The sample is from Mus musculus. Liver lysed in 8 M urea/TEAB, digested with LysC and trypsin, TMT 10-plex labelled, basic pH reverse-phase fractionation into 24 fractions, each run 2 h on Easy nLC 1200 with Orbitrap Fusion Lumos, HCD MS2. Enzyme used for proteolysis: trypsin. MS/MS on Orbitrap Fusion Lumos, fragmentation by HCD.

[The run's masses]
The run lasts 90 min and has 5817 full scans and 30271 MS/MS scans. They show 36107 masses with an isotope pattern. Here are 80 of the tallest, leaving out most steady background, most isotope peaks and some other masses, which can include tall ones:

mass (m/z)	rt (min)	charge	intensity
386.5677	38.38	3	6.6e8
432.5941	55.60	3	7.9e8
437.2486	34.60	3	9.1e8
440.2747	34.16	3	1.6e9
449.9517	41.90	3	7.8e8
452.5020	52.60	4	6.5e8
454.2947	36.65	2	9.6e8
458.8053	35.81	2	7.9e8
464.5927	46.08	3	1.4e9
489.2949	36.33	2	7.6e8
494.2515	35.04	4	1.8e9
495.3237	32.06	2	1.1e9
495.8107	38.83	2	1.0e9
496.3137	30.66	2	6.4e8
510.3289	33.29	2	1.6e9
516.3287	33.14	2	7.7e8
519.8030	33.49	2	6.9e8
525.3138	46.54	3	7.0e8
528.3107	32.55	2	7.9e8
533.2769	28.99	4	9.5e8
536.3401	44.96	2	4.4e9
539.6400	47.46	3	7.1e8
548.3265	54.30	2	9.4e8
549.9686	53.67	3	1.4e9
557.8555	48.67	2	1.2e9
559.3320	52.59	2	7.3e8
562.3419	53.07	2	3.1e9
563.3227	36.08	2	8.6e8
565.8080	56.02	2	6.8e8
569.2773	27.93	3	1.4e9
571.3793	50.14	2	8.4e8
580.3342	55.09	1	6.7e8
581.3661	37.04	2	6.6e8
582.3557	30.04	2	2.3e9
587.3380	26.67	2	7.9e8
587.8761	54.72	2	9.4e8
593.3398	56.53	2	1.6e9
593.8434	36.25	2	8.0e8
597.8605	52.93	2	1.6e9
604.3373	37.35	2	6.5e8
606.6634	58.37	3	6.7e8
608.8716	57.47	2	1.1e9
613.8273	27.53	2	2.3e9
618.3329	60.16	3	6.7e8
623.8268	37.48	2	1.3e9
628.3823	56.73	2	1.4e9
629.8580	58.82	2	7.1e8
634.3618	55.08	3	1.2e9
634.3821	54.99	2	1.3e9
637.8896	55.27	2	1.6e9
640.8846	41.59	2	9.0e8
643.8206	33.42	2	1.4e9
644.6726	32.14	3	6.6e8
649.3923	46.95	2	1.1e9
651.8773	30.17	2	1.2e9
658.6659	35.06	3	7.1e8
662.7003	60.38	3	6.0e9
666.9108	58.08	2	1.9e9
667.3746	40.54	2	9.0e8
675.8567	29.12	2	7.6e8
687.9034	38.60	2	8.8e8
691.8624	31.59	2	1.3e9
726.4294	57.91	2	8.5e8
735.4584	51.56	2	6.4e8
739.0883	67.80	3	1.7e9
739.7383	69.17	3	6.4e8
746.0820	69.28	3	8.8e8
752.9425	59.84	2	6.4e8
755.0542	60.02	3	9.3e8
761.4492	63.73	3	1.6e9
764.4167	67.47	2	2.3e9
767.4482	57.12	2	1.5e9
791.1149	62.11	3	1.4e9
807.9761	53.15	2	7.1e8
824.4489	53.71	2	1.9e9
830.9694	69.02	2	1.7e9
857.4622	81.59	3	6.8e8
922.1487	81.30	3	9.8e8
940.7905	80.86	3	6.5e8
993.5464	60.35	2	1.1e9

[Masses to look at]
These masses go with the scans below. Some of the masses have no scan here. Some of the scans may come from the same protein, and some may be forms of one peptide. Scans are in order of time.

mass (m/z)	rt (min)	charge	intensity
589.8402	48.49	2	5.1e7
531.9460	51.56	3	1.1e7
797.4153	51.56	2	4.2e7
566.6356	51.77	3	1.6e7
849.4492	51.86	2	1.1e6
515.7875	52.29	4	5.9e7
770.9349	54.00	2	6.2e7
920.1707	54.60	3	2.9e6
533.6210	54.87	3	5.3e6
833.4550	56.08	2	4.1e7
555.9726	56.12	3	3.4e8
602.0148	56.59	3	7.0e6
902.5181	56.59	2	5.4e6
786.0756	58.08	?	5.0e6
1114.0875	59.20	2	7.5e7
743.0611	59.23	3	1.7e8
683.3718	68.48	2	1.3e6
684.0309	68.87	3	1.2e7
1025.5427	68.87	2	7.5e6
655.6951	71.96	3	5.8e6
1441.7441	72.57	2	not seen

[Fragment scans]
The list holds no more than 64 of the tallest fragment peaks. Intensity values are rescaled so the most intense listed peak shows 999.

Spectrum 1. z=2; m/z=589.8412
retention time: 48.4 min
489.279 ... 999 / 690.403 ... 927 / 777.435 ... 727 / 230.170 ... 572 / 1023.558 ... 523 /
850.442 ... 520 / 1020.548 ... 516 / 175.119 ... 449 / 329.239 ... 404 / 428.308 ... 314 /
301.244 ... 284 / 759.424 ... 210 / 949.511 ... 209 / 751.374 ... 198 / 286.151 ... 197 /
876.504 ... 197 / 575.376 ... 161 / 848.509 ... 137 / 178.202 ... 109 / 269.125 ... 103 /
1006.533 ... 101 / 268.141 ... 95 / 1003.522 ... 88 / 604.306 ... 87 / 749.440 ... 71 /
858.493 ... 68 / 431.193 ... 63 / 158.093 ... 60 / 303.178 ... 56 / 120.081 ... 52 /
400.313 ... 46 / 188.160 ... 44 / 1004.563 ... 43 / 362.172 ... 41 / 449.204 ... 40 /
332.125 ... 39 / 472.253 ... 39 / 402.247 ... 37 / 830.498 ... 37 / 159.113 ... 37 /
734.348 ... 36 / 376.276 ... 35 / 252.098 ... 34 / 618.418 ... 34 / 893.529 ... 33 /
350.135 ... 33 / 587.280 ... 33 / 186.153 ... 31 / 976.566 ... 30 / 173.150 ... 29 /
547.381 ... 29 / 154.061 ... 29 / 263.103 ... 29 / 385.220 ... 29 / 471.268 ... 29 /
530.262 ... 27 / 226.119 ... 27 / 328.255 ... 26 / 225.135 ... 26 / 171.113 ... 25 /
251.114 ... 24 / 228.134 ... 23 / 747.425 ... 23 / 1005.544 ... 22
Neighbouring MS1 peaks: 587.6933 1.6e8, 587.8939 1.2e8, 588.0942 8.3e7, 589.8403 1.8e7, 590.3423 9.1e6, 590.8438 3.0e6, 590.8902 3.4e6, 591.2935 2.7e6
Leading candidate: (tmt)-VVFDSVQR [0.99]
Fragment ions: y1 at 175.12, y2 at 303.18, y3 at 402.25, y4 at 489.28, y5 at 604.31, y6 at 751.37, y7 at 850.44, b1 at 329.24, b2 at 428.31, b3 at 575.38, b4 at 690.40, b5 at 777.44, b6 at 876.50, b7 at 1004.56, y1-NH3 at 158.09, y2-NH3 at 286.15, y3-NH3 at 385.22, y4-H2O at 471.27, y4-NH3 at 472.25, y5-NH3 at 587.28, y6-NH3 at 734.35, b5-H2O at 759.42, b6-H2O at 858.49, a1 at 301.24, a2 at 400.31, a3 at 547.38, a5 at 749.44, a6 at 848.51, a7 at 976.57, internal-VQ at 228.13, internal-FD at 263.10, internal-FDS-H2O at 332.13, internal-FDS at 350.14, internal-VFD at 362.17, internal-VFDS at 449.20, Imm-F at 120.08, cleaved tag at 230.17

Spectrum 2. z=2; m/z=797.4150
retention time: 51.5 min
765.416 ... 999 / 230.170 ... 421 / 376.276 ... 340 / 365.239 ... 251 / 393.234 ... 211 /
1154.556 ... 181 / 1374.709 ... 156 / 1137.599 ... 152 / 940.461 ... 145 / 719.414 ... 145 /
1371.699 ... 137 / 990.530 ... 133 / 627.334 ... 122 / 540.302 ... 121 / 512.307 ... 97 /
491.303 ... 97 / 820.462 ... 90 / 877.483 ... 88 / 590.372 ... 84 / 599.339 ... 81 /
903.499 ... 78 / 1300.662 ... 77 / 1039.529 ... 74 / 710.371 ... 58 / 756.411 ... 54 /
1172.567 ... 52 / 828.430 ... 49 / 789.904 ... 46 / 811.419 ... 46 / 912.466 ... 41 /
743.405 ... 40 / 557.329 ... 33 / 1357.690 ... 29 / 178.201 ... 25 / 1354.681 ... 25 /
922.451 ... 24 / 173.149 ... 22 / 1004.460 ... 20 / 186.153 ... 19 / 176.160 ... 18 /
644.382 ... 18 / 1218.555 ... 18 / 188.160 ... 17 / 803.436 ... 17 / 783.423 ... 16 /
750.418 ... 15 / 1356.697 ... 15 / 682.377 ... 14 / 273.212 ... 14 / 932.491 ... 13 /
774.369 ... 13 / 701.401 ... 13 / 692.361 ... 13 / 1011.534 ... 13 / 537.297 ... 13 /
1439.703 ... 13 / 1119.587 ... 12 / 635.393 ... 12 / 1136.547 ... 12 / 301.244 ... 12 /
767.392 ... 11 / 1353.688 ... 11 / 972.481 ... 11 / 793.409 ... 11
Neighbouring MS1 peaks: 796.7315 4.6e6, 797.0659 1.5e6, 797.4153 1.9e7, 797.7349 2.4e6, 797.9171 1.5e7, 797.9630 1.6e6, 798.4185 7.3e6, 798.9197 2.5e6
Leading candidate: (tmt)-YFSM(ox)TEVDK(tmt) [0.99]
Fragment ions: y1 at 376.28, y2 at 491.30, y3 at 590.37, y4 at 719.41, y5 at 820.46, b1 at 393.23, b2 at 540.30, b3 at 627.33, b4 at 774.37, b6 at 1004.46, b8 at 1218.56, y4-H2O at 701.40, y5-NH3 at 803.44, y6-CH4SO at 903.50, y7-CH4SO at 990.53, y8-CH4SO at 1137.60, b4-CH4SO at 710.37, b5-CH4SO at 811.42, b6-CH4SO at 940.46, b7-CH4SO at 1039.53, b8-CH4SO at 1154.56, a1 at 365.24, a2 at 512.31, a3 at 599.34, parent-CH4SO++ at 765.42, cleaved tag at 230.17

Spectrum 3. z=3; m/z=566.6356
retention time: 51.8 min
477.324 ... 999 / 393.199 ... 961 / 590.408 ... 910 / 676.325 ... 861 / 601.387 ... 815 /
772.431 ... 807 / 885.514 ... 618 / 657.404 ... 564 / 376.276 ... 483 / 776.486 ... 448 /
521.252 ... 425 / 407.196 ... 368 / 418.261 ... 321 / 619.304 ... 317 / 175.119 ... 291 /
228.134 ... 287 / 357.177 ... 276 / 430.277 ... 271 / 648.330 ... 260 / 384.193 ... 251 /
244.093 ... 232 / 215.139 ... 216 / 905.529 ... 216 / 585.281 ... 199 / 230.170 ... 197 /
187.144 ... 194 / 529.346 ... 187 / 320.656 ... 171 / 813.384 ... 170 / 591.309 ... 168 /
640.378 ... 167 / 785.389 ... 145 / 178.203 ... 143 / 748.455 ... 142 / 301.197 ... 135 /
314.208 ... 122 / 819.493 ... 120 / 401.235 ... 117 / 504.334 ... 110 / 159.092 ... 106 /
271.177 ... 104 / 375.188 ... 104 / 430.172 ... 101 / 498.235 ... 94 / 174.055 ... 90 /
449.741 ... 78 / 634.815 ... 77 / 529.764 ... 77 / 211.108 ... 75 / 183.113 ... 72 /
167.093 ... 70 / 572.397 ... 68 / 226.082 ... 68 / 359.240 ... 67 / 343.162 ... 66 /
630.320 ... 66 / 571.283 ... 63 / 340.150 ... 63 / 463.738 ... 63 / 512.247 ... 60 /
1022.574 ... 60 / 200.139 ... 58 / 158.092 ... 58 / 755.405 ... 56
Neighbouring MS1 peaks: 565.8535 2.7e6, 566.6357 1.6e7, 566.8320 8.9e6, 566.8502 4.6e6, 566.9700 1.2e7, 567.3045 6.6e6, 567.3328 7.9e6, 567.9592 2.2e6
Leading candidate: (tmt)-GNW(diox)GHLDQVAALR [0.90]
Fragment ions: y1 at 175.12, y3 at 359.24, y4 at 430.28, y5 at 529.35, y6 at 657.40, y7 at 772.43, y8 at 885.51, y9 at 1022.57, b2 at 401.24, b3 at 619.30, b4 at 676.33, b5 at 813.38, b5++ at 407.20, b6++ at 463.74, b7++ at 521.25, b8++ at 585.28, b9++ at 634.82, y1-NH3 at 158.09, y2-NH3 at 271.18, y6-NH3 at 640.38, y7-NH3 at 755.41, b7-H2O++ at 512.25, a3 at 591.31, a4 at 648.33, a5 at 785.39, internal-DQV at 343.16, internal-LDQ at 357.18, Imm-W at 159.09, cleaved tag at 230.17

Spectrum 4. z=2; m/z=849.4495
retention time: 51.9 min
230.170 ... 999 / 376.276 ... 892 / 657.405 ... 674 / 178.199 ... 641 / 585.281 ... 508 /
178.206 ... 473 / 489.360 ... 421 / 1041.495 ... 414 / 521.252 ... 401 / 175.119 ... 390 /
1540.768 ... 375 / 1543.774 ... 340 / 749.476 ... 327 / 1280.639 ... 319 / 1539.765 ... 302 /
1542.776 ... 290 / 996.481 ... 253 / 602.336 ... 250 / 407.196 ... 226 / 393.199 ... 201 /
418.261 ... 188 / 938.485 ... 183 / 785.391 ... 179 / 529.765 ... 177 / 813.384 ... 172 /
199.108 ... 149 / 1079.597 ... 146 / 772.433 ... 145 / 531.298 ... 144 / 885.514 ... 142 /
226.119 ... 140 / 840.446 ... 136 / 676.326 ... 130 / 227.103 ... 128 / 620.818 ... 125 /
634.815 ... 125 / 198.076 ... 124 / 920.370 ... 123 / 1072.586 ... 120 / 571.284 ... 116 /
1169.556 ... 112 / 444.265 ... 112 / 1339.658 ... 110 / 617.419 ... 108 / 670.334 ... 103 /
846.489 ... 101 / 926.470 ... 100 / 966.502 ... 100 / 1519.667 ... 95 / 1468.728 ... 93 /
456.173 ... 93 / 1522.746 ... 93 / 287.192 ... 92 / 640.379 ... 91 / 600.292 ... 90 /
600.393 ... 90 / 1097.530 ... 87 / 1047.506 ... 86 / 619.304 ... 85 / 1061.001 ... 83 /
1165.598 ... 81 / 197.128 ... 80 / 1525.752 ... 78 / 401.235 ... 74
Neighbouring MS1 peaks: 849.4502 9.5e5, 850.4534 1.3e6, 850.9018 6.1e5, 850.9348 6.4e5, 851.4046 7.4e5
The same neutral mass as scan 3, at another charge and at about the same time. Recurring here: scan 3's b5, b7++, b8++, b9++, y1, y6, y7 and y8.
Leading candidate: (tmt)-GNW(diox)GHLDQVAALR [0.90]
Fragment ions: y1 at 175.12, y6 at 657.41, y7 at 772.43, y8 at 885.51, y10 at 1079.60, b1 at 287.19, b2 at 401.24, b3 at 619.30, b4 at 676.33, b5 at 813.38, b6 at 926.47, b7 at 1041.50, b7++ at 521.25, b8 at 1169.56, b8++ at 585.28, b9++ at 634.82, b10 at 1339.66, b10++ at 670.33, y6-NH3 at 640.38, y10-H2O++ at 531.30, y11-NH3 at 1280.64, a5 at 785.39, parent-H2O++ at 840.45, cleaved tag at 230.17

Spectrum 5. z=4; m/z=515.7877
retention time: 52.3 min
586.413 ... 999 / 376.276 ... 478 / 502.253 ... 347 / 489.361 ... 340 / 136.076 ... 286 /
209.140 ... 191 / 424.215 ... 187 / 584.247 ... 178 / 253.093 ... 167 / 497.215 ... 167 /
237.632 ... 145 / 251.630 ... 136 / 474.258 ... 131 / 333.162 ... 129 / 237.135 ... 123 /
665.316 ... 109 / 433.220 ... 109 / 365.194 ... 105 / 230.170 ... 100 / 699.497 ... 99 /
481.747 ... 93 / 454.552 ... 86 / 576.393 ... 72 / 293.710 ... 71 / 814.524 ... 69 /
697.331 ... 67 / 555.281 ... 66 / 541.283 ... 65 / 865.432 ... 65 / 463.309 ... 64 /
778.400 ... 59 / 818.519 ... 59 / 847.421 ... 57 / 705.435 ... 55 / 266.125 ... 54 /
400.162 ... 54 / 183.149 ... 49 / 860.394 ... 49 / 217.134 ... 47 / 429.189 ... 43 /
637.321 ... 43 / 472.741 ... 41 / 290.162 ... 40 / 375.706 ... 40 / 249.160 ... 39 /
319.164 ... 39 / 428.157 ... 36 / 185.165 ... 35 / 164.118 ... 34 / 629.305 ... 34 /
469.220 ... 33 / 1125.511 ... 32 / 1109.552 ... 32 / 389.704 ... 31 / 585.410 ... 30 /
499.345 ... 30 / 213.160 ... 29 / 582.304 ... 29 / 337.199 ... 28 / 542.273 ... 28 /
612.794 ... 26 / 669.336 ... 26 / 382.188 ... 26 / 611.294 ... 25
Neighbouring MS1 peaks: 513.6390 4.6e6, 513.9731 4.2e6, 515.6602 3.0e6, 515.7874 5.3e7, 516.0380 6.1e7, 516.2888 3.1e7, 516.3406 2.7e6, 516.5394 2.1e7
Leading candidate: HVAGHYISPFHDIPLK(tmt) [0.99]
Fragment ions: y1 at 376.28, y2 at 489.36, y3 at 586.41, y3++ at 293.71, y4 at 699.50, y5 at 814.52, b2 at 237.14, b4 at 365.19, b5 at 502.25, b5++ at 251.63, b6 at 665.32, b6++ at 333.16, b7 at 778.40, b7++ at 389.70, b8 at 865.43, b8++ at 433.22, b9++ at 481.75, b10 at 1109.55, b10++ at 555.28, b12+++ at 454.55, b3-H2O at 290.16, b8-H2O at 847.42, b8-H2O++ at 424.22, b9-H2O++ at 472.74, a2 at 209.14, a4 at 337.20, a5 at 474.26, a6 at 637.32, internal-HD at 253.09, internal-AGH at 266.13, internal-PFH at 382.19, internal-FHD at 400.16, internal-AGHY at 429.19, internal-SPFH at 469.22, internal-PFHD at 497.22, Imm-Y at 136.08, cleaved tag at 230.17

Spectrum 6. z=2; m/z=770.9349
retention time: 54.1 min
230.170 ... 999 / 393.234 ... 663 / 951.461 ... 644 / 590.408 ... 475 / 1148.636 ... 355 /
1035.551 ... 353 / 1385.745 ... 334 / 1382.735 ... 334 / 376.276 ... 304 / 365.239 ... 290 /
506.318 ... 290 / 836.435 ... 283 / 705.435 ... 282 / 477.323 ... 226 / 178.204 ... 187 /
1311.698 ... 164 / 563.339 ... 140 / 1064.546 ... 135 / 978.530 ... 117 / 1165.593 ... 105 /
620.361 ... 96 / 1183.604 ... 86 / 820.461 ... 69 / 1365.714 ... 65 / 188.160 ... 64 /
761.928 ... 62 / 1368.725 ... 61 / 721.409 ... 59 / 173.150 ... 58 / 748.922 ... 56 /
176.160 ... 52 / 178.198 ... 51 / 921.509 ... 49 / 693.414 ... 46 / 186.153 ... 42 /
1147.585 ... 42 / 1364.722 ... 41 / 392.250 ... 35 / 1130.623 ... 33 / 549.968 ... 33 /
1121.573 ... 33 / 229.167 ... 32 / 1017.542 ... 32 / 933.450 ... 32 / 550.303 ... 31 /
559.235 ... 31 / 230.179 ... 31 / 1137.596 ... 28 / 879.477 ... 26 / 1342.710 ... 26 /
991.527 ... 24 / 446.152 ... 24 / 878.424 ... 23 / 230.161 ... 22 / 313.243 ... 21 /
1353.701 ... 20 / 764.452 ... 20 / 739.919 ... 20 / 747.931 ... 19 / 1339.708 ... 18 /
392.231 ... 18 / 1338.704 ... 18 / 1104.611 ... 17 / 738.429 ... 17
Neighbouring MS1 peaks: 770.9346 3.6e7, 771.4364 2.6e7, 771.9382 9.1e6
Leading candidate: (tmt)-YLGGTDDLTK(tmt) [0.99]
Fragment ions: y1 at 376.28, y2 at 477.32, y3 at 590.41, y4 at 705.44, y5 at 820.46, y6 at 921.51, y7 at 978.53, y8 at 1035.55, y9 at 1148.64, b1 at 393.23, b2 at 506.32, b3 at 563.34, b4 at 620.36, b5 at 721.41, b6 at 836.44, b7 at 951.46, b8 at 1064.55, b9 at 1165.59, y8-H2O at 1017.54, y9-H2O at 1130.62, b7-H2O at 933.45, b9-H2O at 1147.59, a1 at 365.24, a5 at 693.41, a9 at 1137.60, parent-H2O++ at 761.93, cleaved tag at 230.17

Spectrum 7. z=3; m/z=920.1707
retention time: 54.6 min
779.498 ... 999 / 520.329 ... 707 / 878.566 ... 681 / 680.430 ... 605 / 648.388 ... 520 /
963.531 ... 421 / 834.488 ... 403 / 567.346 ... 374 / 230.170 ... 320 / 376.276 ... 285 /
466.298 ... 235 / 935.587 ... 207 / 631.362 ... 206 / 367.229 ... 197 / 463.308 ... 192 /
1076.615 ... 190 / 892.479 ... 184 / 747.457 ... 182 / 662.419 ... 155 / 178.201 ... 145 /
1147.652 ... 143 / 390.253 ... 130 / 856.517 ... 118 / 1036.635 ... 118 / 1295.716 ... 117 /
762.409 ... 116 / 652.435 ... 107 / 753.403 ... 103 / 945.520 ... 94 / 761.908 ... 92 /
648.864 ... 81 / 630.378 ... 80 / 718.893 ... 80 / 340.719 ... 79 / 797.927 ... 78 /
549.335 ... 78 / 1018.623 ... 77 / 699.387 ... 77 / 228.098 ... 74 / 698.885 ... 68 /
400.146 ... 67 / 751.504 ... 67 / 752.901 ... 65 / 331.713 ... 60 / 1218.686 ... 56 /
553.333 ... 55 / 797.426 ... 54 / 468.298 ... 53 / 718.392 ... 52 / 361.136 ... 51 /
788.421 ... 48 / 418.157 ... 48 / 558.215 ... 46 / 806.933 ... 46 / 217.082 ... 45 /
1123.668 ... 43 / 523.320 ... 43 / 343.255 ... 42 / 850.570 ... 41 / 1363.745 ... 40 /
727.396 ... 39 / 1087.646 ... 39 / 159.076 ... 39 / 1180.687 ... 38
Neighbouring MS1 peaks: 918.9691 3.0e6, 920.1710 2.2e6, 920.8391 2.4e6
Leading candidate: (tmt)-HVTIVVGTSGDTGSAAIESVQGSK(tmt) [0.99]
Fragment ions: y1 at 376.28, y2 at 463.31, y3 at 520.33, y4 at 648.39, y5 at 747.46, y6 at 834.49, y7 at 963.53, y8 at 1076.62, y9 at 1147.65, y10 at 1218.69, b1 at 367.23, b2 at 466.30, b3 at 567.35, b4 at 680.43, b4++ at 340.72, b5 at 779.50, b5++ at 390.25, b6 at 878.57, b7 at 935.59, b7++ at 468.30, b8 at 1036.64, b9 at 1123.67, b10 at 1180.69, b11 at 1295.72, b12++ at 698.89, b13++ at 727.40, y4-H2O at 630.38, y4-NH3 at 631.36, y7-H2O at 945.52, b3-H2O at 549.34, b4-H2O at 662.42, b4-H2O++ at 331.71, b8-H2O at 1018.62, b9-H2O++ at 553.33, b13-H2O++ at 718.39, b14-H2O++ at 761.91, b15-H2O++ at 797.43, a4 at 652.44, a5 at 751.50, a6 at 850.57, internal-GT at 159.08, internal-DT at 217.08, internal-TSGD at 361.14, cleaved tag at 230.17, b12++ 13C at 699.39, b13-H2O++ 13C at 718.89, b14-H2O++ 13C at 762.41, b15-H2O++ 13C at 797.93

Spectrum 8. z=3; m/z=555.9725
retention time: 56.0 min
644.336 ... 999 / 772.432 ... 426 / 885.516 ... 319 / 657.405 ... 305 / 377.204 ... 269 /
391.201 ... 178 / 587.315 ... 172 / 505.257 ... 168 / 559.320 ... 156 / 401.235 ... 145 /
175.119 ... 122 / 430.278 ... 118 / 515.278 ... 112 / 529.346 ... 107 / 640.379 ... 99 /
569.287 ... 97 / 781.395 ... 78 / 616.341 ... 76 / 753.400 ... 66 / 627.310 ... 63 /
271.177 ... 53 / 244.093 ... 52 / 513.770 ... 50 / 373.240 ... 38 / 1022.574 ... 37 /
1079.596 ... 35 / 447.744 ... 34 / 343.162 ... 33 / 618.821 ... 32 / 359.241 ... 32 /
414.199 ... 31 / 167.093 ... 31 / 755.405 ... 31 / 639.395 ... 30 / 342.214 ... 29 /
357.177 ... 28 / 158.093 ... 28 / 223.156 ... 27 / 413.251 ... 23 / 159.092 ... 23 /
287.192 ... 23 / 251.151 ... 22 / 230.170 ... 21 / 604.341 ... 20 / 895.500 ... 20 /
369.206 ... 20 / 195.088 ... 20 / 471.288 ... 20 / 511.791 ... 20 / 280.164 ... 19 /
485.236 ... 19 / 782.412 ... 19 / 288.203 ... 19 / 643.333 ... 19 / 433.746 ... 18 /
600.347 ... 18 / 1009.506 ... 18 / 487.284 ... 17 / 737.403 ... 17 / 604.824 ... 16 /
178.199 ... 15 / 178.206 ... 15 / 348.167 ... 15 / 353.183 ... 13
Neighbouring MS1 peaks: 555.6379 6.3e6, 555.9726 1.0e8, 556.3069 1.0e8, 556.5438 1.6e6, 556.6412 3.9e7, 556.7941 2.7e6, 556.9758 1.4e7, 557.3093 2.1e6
Compared with scan 4, the neutral mass is about 31.99 Da lighter. The peaks in common include scan 4's b1, b2, y1, y6, y7, y8 and y10. Moved by the same mass, divided by the ion's charge: scan 4's b3 to 587.32, b4 to 644.34, b5 to 781.40, b7 to 1009.51, b7++ to 505.26.
Leading candidate: (tmt)-GNWGHLDQVAALR [0.99]
Fragment ions: y1 at 175.12, y2 at 288.20, y3 at 359.24, y4 at 430.28, y5 at 529.35, y6 at 657.41, y7 at 772.43, y8 at 885.52, y9 at 1022.57, y9++ at 511.79, y10 at 1079.60, b1 at 287.19, b2 at 401.24, b3 at 587.32, b4 at 644.34, b5 at 781.40, b5++ at 391.20, b6++ at 447.74, b7 at 1009.51, b7++ at 505.26, b8++ at 569.29, b9++ at 618.82, y1-NH3 at 158.09, y2-NH3 at 271.18, y3-NH3 at 342.21, y4-NH3 at 413.25, y6-NH3 at 640.38, y7-NH3 at 755.41, b4-NH3 at 627.31, a2 at 373.24, a3 at 559.32, a4 at 616.34, a5 at 753.40, internal-GH-CO at 167.09, internal-GH at 195.09, internal-HL-CO at 223.16, internal-DQ at 244.09, internal-HL at 251.15, internal-DQV at 343.16, internal-LDQ at 357.18, internal-DQVA at 414.20, Imm-W at 159.09, cleaved tag at 230.17

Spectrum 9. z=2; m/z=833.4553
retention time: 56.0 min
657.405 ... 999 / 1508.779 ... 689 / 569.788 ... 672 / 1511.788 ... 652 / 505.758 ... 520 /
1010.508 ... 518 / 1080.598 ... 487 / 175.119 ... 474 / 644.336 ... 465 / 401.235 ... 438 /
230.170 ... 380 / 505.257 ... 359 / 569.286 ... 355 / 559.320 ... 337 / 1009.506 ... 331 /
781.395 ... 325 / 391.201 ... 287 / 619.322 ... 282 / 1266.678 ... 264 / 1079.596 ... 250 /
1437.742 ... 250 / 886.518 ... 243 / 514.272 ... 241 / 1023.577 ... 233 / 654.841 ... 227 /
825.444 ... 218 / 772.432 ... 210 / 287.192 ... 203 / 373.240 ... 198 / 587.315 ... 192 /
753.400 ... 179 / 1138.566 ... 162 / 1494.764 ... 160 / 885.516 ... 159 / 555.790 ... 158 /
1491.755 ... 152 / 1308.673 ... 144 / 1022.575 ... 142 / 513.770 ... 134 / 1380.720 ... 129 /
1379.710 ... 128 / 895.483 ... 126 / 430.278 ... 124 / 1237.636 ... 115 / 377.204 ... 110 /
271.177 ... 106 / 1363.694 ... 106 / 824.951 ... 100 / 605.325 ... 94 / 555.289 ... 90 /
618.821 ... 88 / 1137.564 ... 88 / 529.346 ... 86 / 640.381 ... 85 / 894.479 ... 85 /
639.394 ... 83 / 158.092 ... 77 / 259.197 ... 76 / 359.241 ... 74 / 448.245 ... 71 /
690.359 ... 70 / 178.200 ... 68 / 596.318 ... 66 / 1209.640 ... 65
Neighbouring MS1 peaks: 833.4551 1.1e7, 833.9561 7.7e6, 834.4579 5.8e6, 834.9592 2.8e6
The same neutral mass as scan 8, at another charge and at about the same time. Shared peaks include scan 8's y3, y4, y5, y6, y7, y8, y9 and y10.
Leading candidate: (tmt)-GNWGHLDQVAALR [0.99]
Fragment ions: y1 at 175.12, y3 at 359.24, y4 at 430.28, y5 at 529.35, y6 at 657.41, y7 at 772.43, y8 at 885.52, y9 at 1022.58, y10 at 1079.60, y12 at 1379.71, y12++ at 690.36, b1 at 287.19, b2 at 401.24, b3 at 587.32, b4 at 644.34, b5 at 781.40, b6 at 894.48, b7 at 1009.51, b7++ at 505.26, b8 at 1137.56, b8++ at 569.29, b9++ at 618.82, y1-NH3 at 158.09, y2-NH3 at 271.18, y6-NH3 at 640.38, a1 at 259.20, a2 at 373.24, a3 at 559.32, a5 at 753.40, cleaved tag at 230.17, y12 13C at 1380.72

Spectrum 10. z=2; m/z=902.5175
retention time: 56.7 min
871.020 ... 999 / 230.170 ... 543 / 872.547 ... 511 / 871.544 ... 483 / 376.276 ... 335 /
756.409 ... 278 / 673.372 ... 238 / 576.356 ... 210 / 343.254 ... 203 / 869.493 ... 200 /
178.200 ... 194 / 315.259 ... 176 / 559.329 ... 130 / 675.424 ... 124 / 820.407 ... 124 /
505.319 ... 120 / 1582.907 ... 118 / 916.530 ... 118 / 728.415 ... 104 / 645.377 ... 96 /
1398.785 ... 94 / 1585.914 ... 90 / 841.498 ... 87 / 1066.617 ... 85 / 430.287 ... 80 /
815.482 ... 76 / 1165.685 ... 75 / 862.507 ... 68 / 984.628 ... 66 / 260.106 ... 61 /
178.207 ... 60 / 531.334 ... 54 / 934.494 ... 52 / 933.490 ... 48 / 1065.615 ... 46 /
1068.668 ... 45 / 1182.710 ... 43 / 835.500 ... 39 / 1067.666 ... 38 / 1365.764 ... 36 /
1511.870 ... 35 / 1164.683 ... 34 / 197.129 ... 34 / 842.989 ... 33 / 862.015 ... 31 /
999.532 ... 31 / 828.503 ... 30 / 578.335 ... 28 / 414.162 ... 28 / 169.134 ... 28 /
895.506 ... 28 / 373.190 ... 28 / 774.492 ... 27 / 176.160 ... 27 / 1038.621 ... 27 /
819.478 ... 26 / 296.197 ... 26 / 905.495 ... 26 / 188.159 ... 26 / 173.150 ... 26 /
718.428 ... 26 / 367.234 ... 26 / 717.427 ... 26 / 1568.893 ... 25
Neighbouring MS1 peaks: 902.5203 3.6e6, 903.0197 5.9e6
Leading candidate: (tmt)-ISENM(ox)IPVVAEK(tmt) [0.99]
Fragment ions: y1 at 376.28, y2 at 505.32, y3 at 576.36, y4 at 675.42, y5 at 774.49, y6 at 871.54, y7 at 984.63, b1 at 343.25, b2 at 430.29, b3 at 559.33, b4 at 673.37, b5 at 820.41, b6 at 933.49, y8-CH4SO at 1067.67, b5-CH4SO at 756.41, b6-CH4SO at 869.49, b8-CH4SO at 1065.62, b9-CH4SO at 1164.68, a1 at 315.26, a3 at 531.33, a4 at 645.38, a6 at 905.50, internal-PVV at 296.20, internal-PVVA at 367.23, cleaved tag at 230.17, y6 13C at 872.55, b6 13C at 934.49, y8-CH4SO 13C at 1068.67

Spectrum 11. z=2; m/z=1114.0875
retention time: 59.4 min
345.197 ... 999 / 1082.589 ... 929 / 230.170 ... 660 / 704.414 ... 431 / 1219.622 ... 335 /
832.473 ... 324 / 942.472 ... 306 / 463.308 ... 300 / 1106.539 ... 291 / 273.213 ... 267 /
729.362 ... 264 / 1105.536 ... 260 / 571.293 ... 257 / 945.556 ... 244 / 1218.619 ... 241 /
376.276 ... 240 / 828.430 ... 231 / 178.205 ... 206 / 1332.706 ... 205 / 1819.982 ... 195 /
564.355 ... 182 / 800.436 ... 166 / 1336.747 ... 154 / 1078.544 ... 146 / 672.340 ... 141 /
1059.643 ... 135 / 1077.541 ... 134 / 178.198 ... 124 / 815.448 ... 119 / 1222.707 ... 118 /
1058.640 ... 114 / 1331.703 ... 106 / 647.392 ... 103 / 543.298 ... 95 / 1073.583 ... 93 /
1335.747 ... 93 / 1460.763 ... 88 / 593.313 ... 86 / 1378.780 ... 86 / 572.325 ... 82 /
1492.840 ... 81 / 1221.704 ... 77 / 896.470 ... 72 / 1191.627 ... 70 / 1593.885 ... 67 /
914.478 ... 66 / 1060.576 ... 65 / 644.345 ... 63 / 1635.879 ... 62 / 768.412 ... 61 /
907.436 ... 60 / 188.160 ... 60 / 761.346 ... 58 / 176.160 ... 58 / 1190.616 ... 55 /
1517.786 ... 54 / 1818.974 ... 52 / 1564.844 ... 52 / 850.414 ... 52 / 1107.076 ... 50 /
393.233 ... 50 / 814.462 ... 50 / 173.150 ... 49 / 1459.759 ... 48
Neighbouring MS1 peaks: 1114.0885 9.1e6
Leading candidate: (tmt)-DPETGVNYLIQGM(ox)TSK(tmt) [0.99]
Fragment ions: y1 at 376.28, y2 at 463.31, y3 at 564.36, y5 at 768.41, y6 at 896.47, b1 at 345.20, b3 at 571.29, b4 at 672.34, b5 at 729.36, b6 at 828.43, b7 at 942.47, b8 at 1105.54, b9 at 1218.62, b10 at 1331.70, b11 at 1459.76, y4-CH4SO at 647.39, y5-CH4SO at 704.41, y6-CH4SO at 832.47, y7-CH4SO at 945.56, y8-CH4SO at 1058.64, y9-CH4SO at 1221.70, y10-CH4SO at 1335.75, y15-CH4SO at 1818.97, a3 at 543.30, a4 at 644.35, a6 at 800.44, a7 at 914.48, a8 at 1077.54, cleaved tag at 230.17, y8-CH4SO 13C at 1059.64, a8 13C at 1078.54, b8 13C at 1106.54, b9 13C at 1219.62

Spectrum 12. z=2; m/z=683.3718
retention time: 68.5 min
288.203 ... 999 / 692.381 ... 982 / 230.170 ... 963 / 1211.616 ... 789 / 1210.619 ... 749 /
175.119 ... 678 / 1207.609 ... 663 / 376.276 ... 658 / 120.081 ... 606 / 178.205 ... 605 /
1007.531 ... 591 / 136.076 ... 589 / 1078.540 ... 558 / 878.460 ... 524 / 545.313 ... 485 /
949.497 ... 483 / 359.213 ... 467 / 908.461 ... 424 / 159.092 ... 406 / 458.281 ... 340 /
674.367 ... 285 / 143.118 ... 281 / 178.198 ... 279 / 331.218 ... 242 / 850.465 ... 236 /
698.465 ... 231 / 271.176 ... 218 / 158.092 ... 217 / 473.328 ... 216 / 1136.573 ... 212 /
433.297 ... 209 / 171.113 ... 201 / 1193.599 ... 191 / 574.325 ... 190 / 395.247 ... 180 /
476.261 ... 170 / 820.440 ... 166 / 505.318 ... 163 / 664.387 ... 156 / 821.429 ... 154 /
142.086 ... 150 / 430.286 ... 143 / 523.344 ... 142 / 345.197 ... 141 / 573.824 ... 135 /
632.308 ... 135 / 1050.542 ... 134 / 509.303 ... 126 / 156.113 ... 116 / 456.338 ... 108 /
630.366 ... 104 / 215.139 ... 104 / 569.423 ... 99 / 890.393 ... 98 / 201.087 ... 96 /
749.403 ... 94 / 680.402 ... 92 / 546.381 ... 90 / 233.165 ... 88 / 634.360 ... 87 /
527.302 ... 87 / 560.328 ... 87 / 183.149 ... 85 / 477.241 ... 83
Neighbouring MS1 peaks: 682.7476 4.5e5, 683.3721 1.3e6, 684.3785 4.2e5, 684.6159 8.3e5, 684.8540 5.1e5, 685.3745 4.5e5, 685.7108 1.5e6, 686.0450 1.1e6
Leading candidate: (tmt)-EVSFWAELR [0.99]
Fragment ions: y1 at 175.12, y2 at 288.20, y5 at 674.37, y6 at 821.43, y7 at 908.46, y8 at 1007.53, b1 at 359.21, b2 at 458.28, b3 at 545.31, b4 at 692.38, b5 at 878.46, b6 at 949.50, b7 at 1078.54, y1-NH3 at 158.09, y2-NH3 at 271.18, b3-H2O at 527.30, a1 at 331.22, a2 at 430.29, a4 at 664.39, a5 at 850.47, a7 at 1050.54, internal-AE at 201.09, Imm-F at 120.08, Imm-W at 159.09, cleaved tag at 230.17

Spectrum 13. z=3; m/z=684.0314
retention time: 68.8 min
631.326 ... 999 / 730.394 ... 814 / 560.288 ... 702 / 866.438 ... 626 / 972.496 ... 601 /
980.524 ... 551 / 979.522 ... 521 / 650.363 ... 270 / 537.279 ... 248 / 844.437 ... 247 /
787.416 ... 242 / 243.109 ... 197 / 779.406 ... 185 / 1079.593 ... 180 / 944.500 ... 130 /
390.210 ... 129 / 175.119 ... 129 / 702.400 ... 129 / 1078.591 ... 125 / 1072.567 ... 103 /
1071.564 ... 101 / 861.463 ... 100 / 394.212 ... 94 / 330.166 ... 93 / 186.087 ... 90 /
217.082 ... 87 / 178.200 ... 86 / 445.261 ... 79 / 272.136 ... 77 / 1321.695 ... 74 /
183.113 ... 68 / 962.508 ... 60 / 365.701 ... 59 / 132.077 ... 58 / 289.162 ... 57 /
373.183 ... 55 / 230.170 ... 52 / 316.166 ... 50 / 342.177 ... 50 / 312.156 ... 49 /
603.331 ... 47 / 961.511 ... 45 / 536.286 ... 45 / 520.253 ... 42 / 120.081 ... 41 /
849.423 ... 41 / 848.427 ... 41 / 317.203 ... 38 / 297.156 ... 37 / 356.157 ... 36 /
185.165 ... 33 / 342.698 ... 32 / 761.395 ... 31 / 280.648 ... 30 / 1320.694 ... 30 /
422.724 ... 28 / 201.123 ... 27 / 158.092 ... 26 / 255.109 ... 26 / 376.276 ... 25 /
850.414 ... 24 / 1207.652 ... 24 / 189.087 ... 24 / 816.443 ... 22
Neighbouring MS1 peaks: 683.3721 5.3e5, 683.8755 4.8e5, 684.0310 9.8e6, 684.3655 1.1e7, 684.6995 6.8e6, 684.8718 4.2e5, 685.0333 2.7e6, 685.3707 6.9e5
Leading candidate: (tmt)-SQDAVGGQVLSELFTNR [0.99]
Fragment ions: y1 at 175.12, y2 at 289.16, y3 at 390.21, y4 at 537.28, y5 at 650.36, y6 at 779.41, y7 at 866.44, y8 at 979.52, y9 at 1078.59, y12 at 1320.69, b1 at 317.20, b2 at 445.26, b3 at 560.29, b4 at 631.33, b5 at 730.39, b6 at 787.42, b7 at 844.44, b8 at 972.50, b9 at 1071.56, y1-NH3 at 158.09, y2-NH3 at 272.14, y3-NH3 at 373.18, y4-NH3 at 520.25, y6-H2O at 761.40, y7-H2O at 848.43, y8-H2O at 961.51, a4 at 603.33, a5 at 702.40, a7 at 816.44, a8 at 944.50, internal-LS-H2O at 183.11, internal-GQ at 186.09, internal-SE-CO at 189.09, internal-LS at 201.12, internal-SE at 217.08, internal-GGQ at 243.11, internal-LSE-H2O at 312.16, internal-LSE at 330.17, internal-VGGQ at 342.18, Imm-F at 120.08, cleaved tag at 230.17, y7-H2O 13C at 849.42, y8 13C at 980.52, b9 13C at 1072.57

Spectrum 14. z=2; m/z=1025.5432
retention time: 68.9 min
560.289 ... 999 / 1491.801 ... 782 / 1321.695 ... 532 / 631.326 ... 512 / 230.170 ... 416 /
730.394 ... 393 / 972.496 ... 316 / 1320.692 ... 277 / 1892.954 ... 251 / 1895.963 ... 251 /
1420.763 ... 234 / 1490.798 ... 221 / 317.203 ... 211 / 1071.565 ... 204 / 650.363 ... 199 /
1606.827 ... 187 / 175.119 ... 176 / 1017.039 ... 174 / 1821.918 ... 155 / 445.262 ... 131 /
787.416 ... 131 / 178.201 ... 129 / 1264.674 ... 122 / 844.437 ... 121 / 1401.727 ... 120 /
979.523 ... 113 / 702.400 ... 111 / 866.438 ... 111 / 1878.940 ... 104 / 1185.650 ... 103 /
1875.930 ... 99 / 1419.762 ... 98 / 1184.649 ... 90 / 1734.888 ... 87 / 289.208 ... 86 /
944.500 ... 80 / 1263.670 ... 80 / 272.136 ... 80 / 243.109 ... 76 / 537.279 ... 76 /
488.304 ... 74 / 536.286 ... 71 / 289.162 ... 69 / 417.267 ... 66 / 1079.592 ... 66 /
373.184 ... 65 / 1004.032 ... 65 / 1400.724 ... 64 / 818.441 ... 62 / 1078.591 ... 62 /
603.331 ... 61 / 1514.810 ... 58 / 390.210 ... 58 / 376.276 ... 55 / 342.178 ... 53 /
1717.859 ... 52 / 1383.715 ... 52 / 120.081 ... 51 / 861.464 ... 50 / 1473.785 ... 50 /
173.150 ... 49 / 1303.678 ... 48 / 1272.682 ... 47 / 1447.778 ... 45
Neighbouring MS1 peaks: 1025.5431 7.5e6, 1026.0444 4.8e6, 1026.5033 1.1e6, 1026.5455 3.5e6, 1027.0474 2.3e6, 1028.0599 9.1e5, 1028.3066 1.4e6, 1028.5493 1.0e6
The same neutral mass as scan 13, at another charge and at about the same time. The peaks in common include scan 13's y2, y3, y4, y5, y7, y8, y9 and y12.
Leading candidate: (tmt)-SQDAVGGQVLSELFTNR [0.99]
Fragment ions: y1 at 175.12, y2 at 289.16, y3 at 390.21, y4 at 537.28, y5 at 650.36, y7 at 866.44, y8 at 979.52, y9 at 1078.59, y11 at 1263.67, y12 at 1320.69, y13 at 1419.76, y14 at 1490.80, b1 at 317.20, b2 at 445.26, b3 at 560.29, b4 at 631.33, b5 at 730.39, b6 at 787.42, b7 at 844.44, b8 at 972.50, b9 at 1071.57, b10 at 1184.65, b12 at 1400.72, y2-NH3 at 272.14, y3-NH3 at 373.18, a1 at 289.21, a2 at 417.27, a4 at 603.33, a5 at 702.40, a8 at 944.50, parent-NH3++ at 1017.04, internal-GGQ at 243.11, internal-VGGQ at 342.18, Imm-F at 120.08, cleaved tag at 230.17, y9 13C at 1079.59, b10 13C at 1185.65, y11 13C at 1264.67

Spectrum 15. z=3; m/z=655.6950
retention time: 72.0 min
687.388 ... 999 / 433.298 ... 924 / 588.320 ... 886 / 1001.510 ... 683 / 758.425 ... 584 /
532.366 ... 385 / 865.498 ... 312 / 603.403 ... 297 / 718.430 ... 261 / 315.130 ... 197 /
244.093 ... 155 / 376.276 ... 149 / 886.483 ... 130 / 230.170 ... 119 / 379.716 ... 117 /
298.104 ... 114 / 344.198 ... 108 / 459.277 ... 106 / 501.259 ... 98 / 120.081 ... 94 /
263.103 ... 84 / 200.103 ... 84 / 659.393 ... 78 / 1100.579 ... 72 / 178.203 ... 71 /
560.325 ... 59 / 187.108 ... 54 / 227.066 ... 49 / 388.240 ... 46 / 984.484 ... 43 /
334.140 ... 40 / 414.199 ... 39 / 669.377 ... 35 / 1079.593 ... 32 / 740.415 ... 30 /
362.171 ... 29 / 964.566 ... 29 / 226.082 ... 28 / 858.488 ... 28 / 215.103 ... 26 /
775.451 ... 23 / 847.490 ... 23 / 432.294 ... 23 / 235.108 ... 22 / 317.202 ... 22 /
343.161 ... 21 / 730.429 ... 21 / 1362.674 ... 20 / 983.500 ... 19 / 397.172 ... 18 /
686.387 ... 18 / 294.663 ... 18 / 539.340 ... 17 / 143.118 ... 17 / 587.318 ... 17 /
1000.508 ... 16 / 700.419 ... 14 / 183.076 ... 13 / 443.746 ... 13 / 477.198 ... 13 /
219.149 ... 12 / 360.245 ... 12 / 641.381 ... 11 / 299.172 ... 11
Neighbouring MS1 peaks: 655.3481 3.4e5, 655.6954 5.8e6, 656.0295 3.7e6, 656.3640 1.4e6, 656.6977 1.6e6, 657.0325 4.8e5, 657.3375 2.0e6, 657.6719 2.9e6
Leading candidate: (tmt)-SAAEVAQDVFDAVGK(tmt) [0.99]
Fragment ions: y1 at 376.28, y2 at 433.30, y3 at 532.37, y4 at 603.40, y5 at 718.43, y6 at 865.50, y7 at 964.57, y8 at 1079.59, b1 at 317.20, b2 at 388.24, b3 at 459.28, b4 at 588.32, b5 at 687.39, b6 at 758.43, b7 at 886.48, b8 at 1001.51, b9 at 1100.58, b11 at 1362.67, y5-H2O at 700.42, y6-H2O at 847.49, b5-H2O at 669.38, b6-H2O at 740.42, b8-H2O at 983.50, b8-NH3 at 984.48, a2 at 360.25, a4 at 560.33, a5 at 659.39, a6 at 730.43, a7 at 858.49, internal-DV-CO at 187.11, internal-AQ at 200.10, internal-DV at 215.10, internal-FD-CO at 235.11, internal-QD at 244.09, internal-FD at 263.10, internal-VAQ at 299.17, internal-AQD at 315.13, internal-FDA at 334.14, internal-QDV at 343.16, internal-DVF at 362.17, internal-VAQD at 414.20, internal-DVFD at 477.20, Imm-F at 120.08, cleaved tag at 230.17

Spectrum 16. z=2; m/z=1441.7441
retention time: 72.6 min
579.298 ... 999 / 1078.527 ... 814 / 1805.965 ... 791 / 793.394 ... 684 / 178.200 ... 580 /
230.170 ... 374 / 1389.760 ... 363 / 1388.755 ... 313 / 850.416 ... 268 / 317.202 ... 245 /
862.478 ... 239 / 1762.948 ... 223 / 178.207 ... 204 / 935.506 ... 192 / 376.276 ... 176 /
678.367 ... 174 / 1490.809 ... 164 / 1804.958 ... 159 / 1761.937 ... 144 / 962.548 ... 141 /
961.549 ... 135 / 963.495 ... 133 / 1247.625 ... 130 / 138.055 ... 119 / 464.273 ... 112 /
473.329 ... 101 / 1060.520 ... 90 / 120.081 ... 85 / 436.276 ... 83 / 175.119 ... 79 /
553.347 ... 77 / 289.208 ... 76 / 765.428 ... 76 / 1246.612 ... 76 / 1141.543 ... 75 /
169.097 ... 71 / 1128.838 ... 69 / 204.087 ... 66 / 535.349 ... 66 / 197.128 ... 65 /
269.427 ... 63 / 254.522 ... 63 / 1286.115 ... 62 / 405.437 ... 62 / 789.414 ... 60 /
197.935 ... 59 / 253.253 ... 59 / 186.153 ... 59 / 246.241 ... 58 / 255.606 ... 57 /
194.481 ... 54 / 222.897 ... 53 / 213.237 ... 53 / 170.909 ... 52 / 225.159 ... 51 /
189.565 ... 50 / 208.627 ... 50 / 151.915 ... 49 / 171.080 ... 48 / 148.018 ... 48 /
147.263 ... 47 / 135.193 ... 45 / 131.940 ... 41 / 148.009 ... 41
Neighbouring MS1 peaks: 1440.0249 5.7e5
Leading candidate: (tmt)-SFDVDGLDPAFTPATGTPVLGGLSYR [0.99]
Fragment ions: y1 at 175.12, y7 at 765.43, y9 at 961.55, y14 at 1388.76, y18 at 1804.96, b1 at 317.20, b2 at 464.27, b3 at 579.30, b4 at 678.37, b5 at 793.39, b6 at 850.42, b7 at 963.50, b8 at 1078.53, b10 at 1246.61, b8-H2O at 1060.52, a1 at 289.21, a2 at 436.28, a7 at 935.51, internal-PA at 169.10, internal-PV at 197.13, Imm-F at 120.08, cleaved tag at 230.17, y9 13C at 962.55, y14 13C at 1389.76

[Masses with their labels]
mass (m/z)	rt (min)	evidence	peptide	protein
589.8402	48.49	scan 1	(tmt)-VVFDSVQR	Apeh
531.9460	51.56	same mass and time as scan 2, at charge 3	(tmt)-YFSM(ox)TEVDK(tmt)	Arg1
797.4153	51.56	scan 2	(tmt)-YFSM(ox)TEVDK(tmt)	Arg1
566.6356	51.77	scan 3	(tmt)-GNW(diox)GHLDQVAALR	Ces1d
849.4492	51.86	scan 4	(tmt)-GNW(diox)GHLDQVAALR	Ces1d
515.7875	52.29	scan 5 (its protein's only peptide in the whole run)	HVAGHYISPFHDIPLK(tmt)	Ppa2 (rests on one peptide)
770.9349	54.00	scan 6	(tmt)-YLGGTDDLTK(tmt)	Ces1d
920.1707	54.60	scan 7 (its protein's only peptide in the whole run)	(tmt)-HVTIVVGTSGDTGSAAIESVQGSK(tmt)	Thnsl2 (rests on one peptide)
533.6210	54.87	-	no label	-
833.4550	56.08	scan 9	(tmt)-GNWGHLDQVAALR	Ces1d
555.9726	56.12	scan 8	(tmt)-GNWGHLDQVAALR	Ces1d
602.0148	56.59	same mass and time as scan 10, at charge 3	(tmt)-ISENM(ox)IPVVAEK(tmt)	Ces1d
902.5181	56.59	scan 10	(tmt)-ISENM(ox)IPVVAEK(tmt)	Ces1d
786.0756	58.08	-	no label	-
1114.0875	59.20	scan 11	(tmt)-DPETGVNYLIQGM(ox)TSK(tmt)	Nudt7
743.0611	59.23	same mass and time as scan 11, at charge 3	(tmt)-DPETGVNYLIQGM(ox)TSK(tmt)	Nudt7
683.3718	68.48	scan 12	(tmt)-EVSFWAELR	Ces1d
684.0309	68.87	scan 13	(tmt)-SQDAVGGQVLSELFTNR	Ces1d
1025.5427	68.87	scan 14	(tmt)-SQDAVGGQVLSELFTNR	Ces1d
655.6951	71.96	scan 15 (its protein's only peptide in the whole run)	(tmt)-SAAEVAQDVFDAVGK(tmt)	Dhrs7b (rests on one peptide)
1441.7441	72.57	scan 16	(tmt)-SFDVDGLDPAFTPATGTPVLGGLSYR	Arg1

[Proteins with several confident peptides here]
- Scans 2 and 16: 2 peptides of Arginase-1 (Arg1, Q61176). These scans cover residues 197-205 and 230-255 of its 323 residues.
- Scans 3, 4, 6, 8, 9, 10, 12, 13 and 14: 5 peptides of Carboxylesterase 1D (Ces1d, Q8VCT4). These scans cover residues 88-104, 187-199, 389-410 and 541-549 of its 565 residues.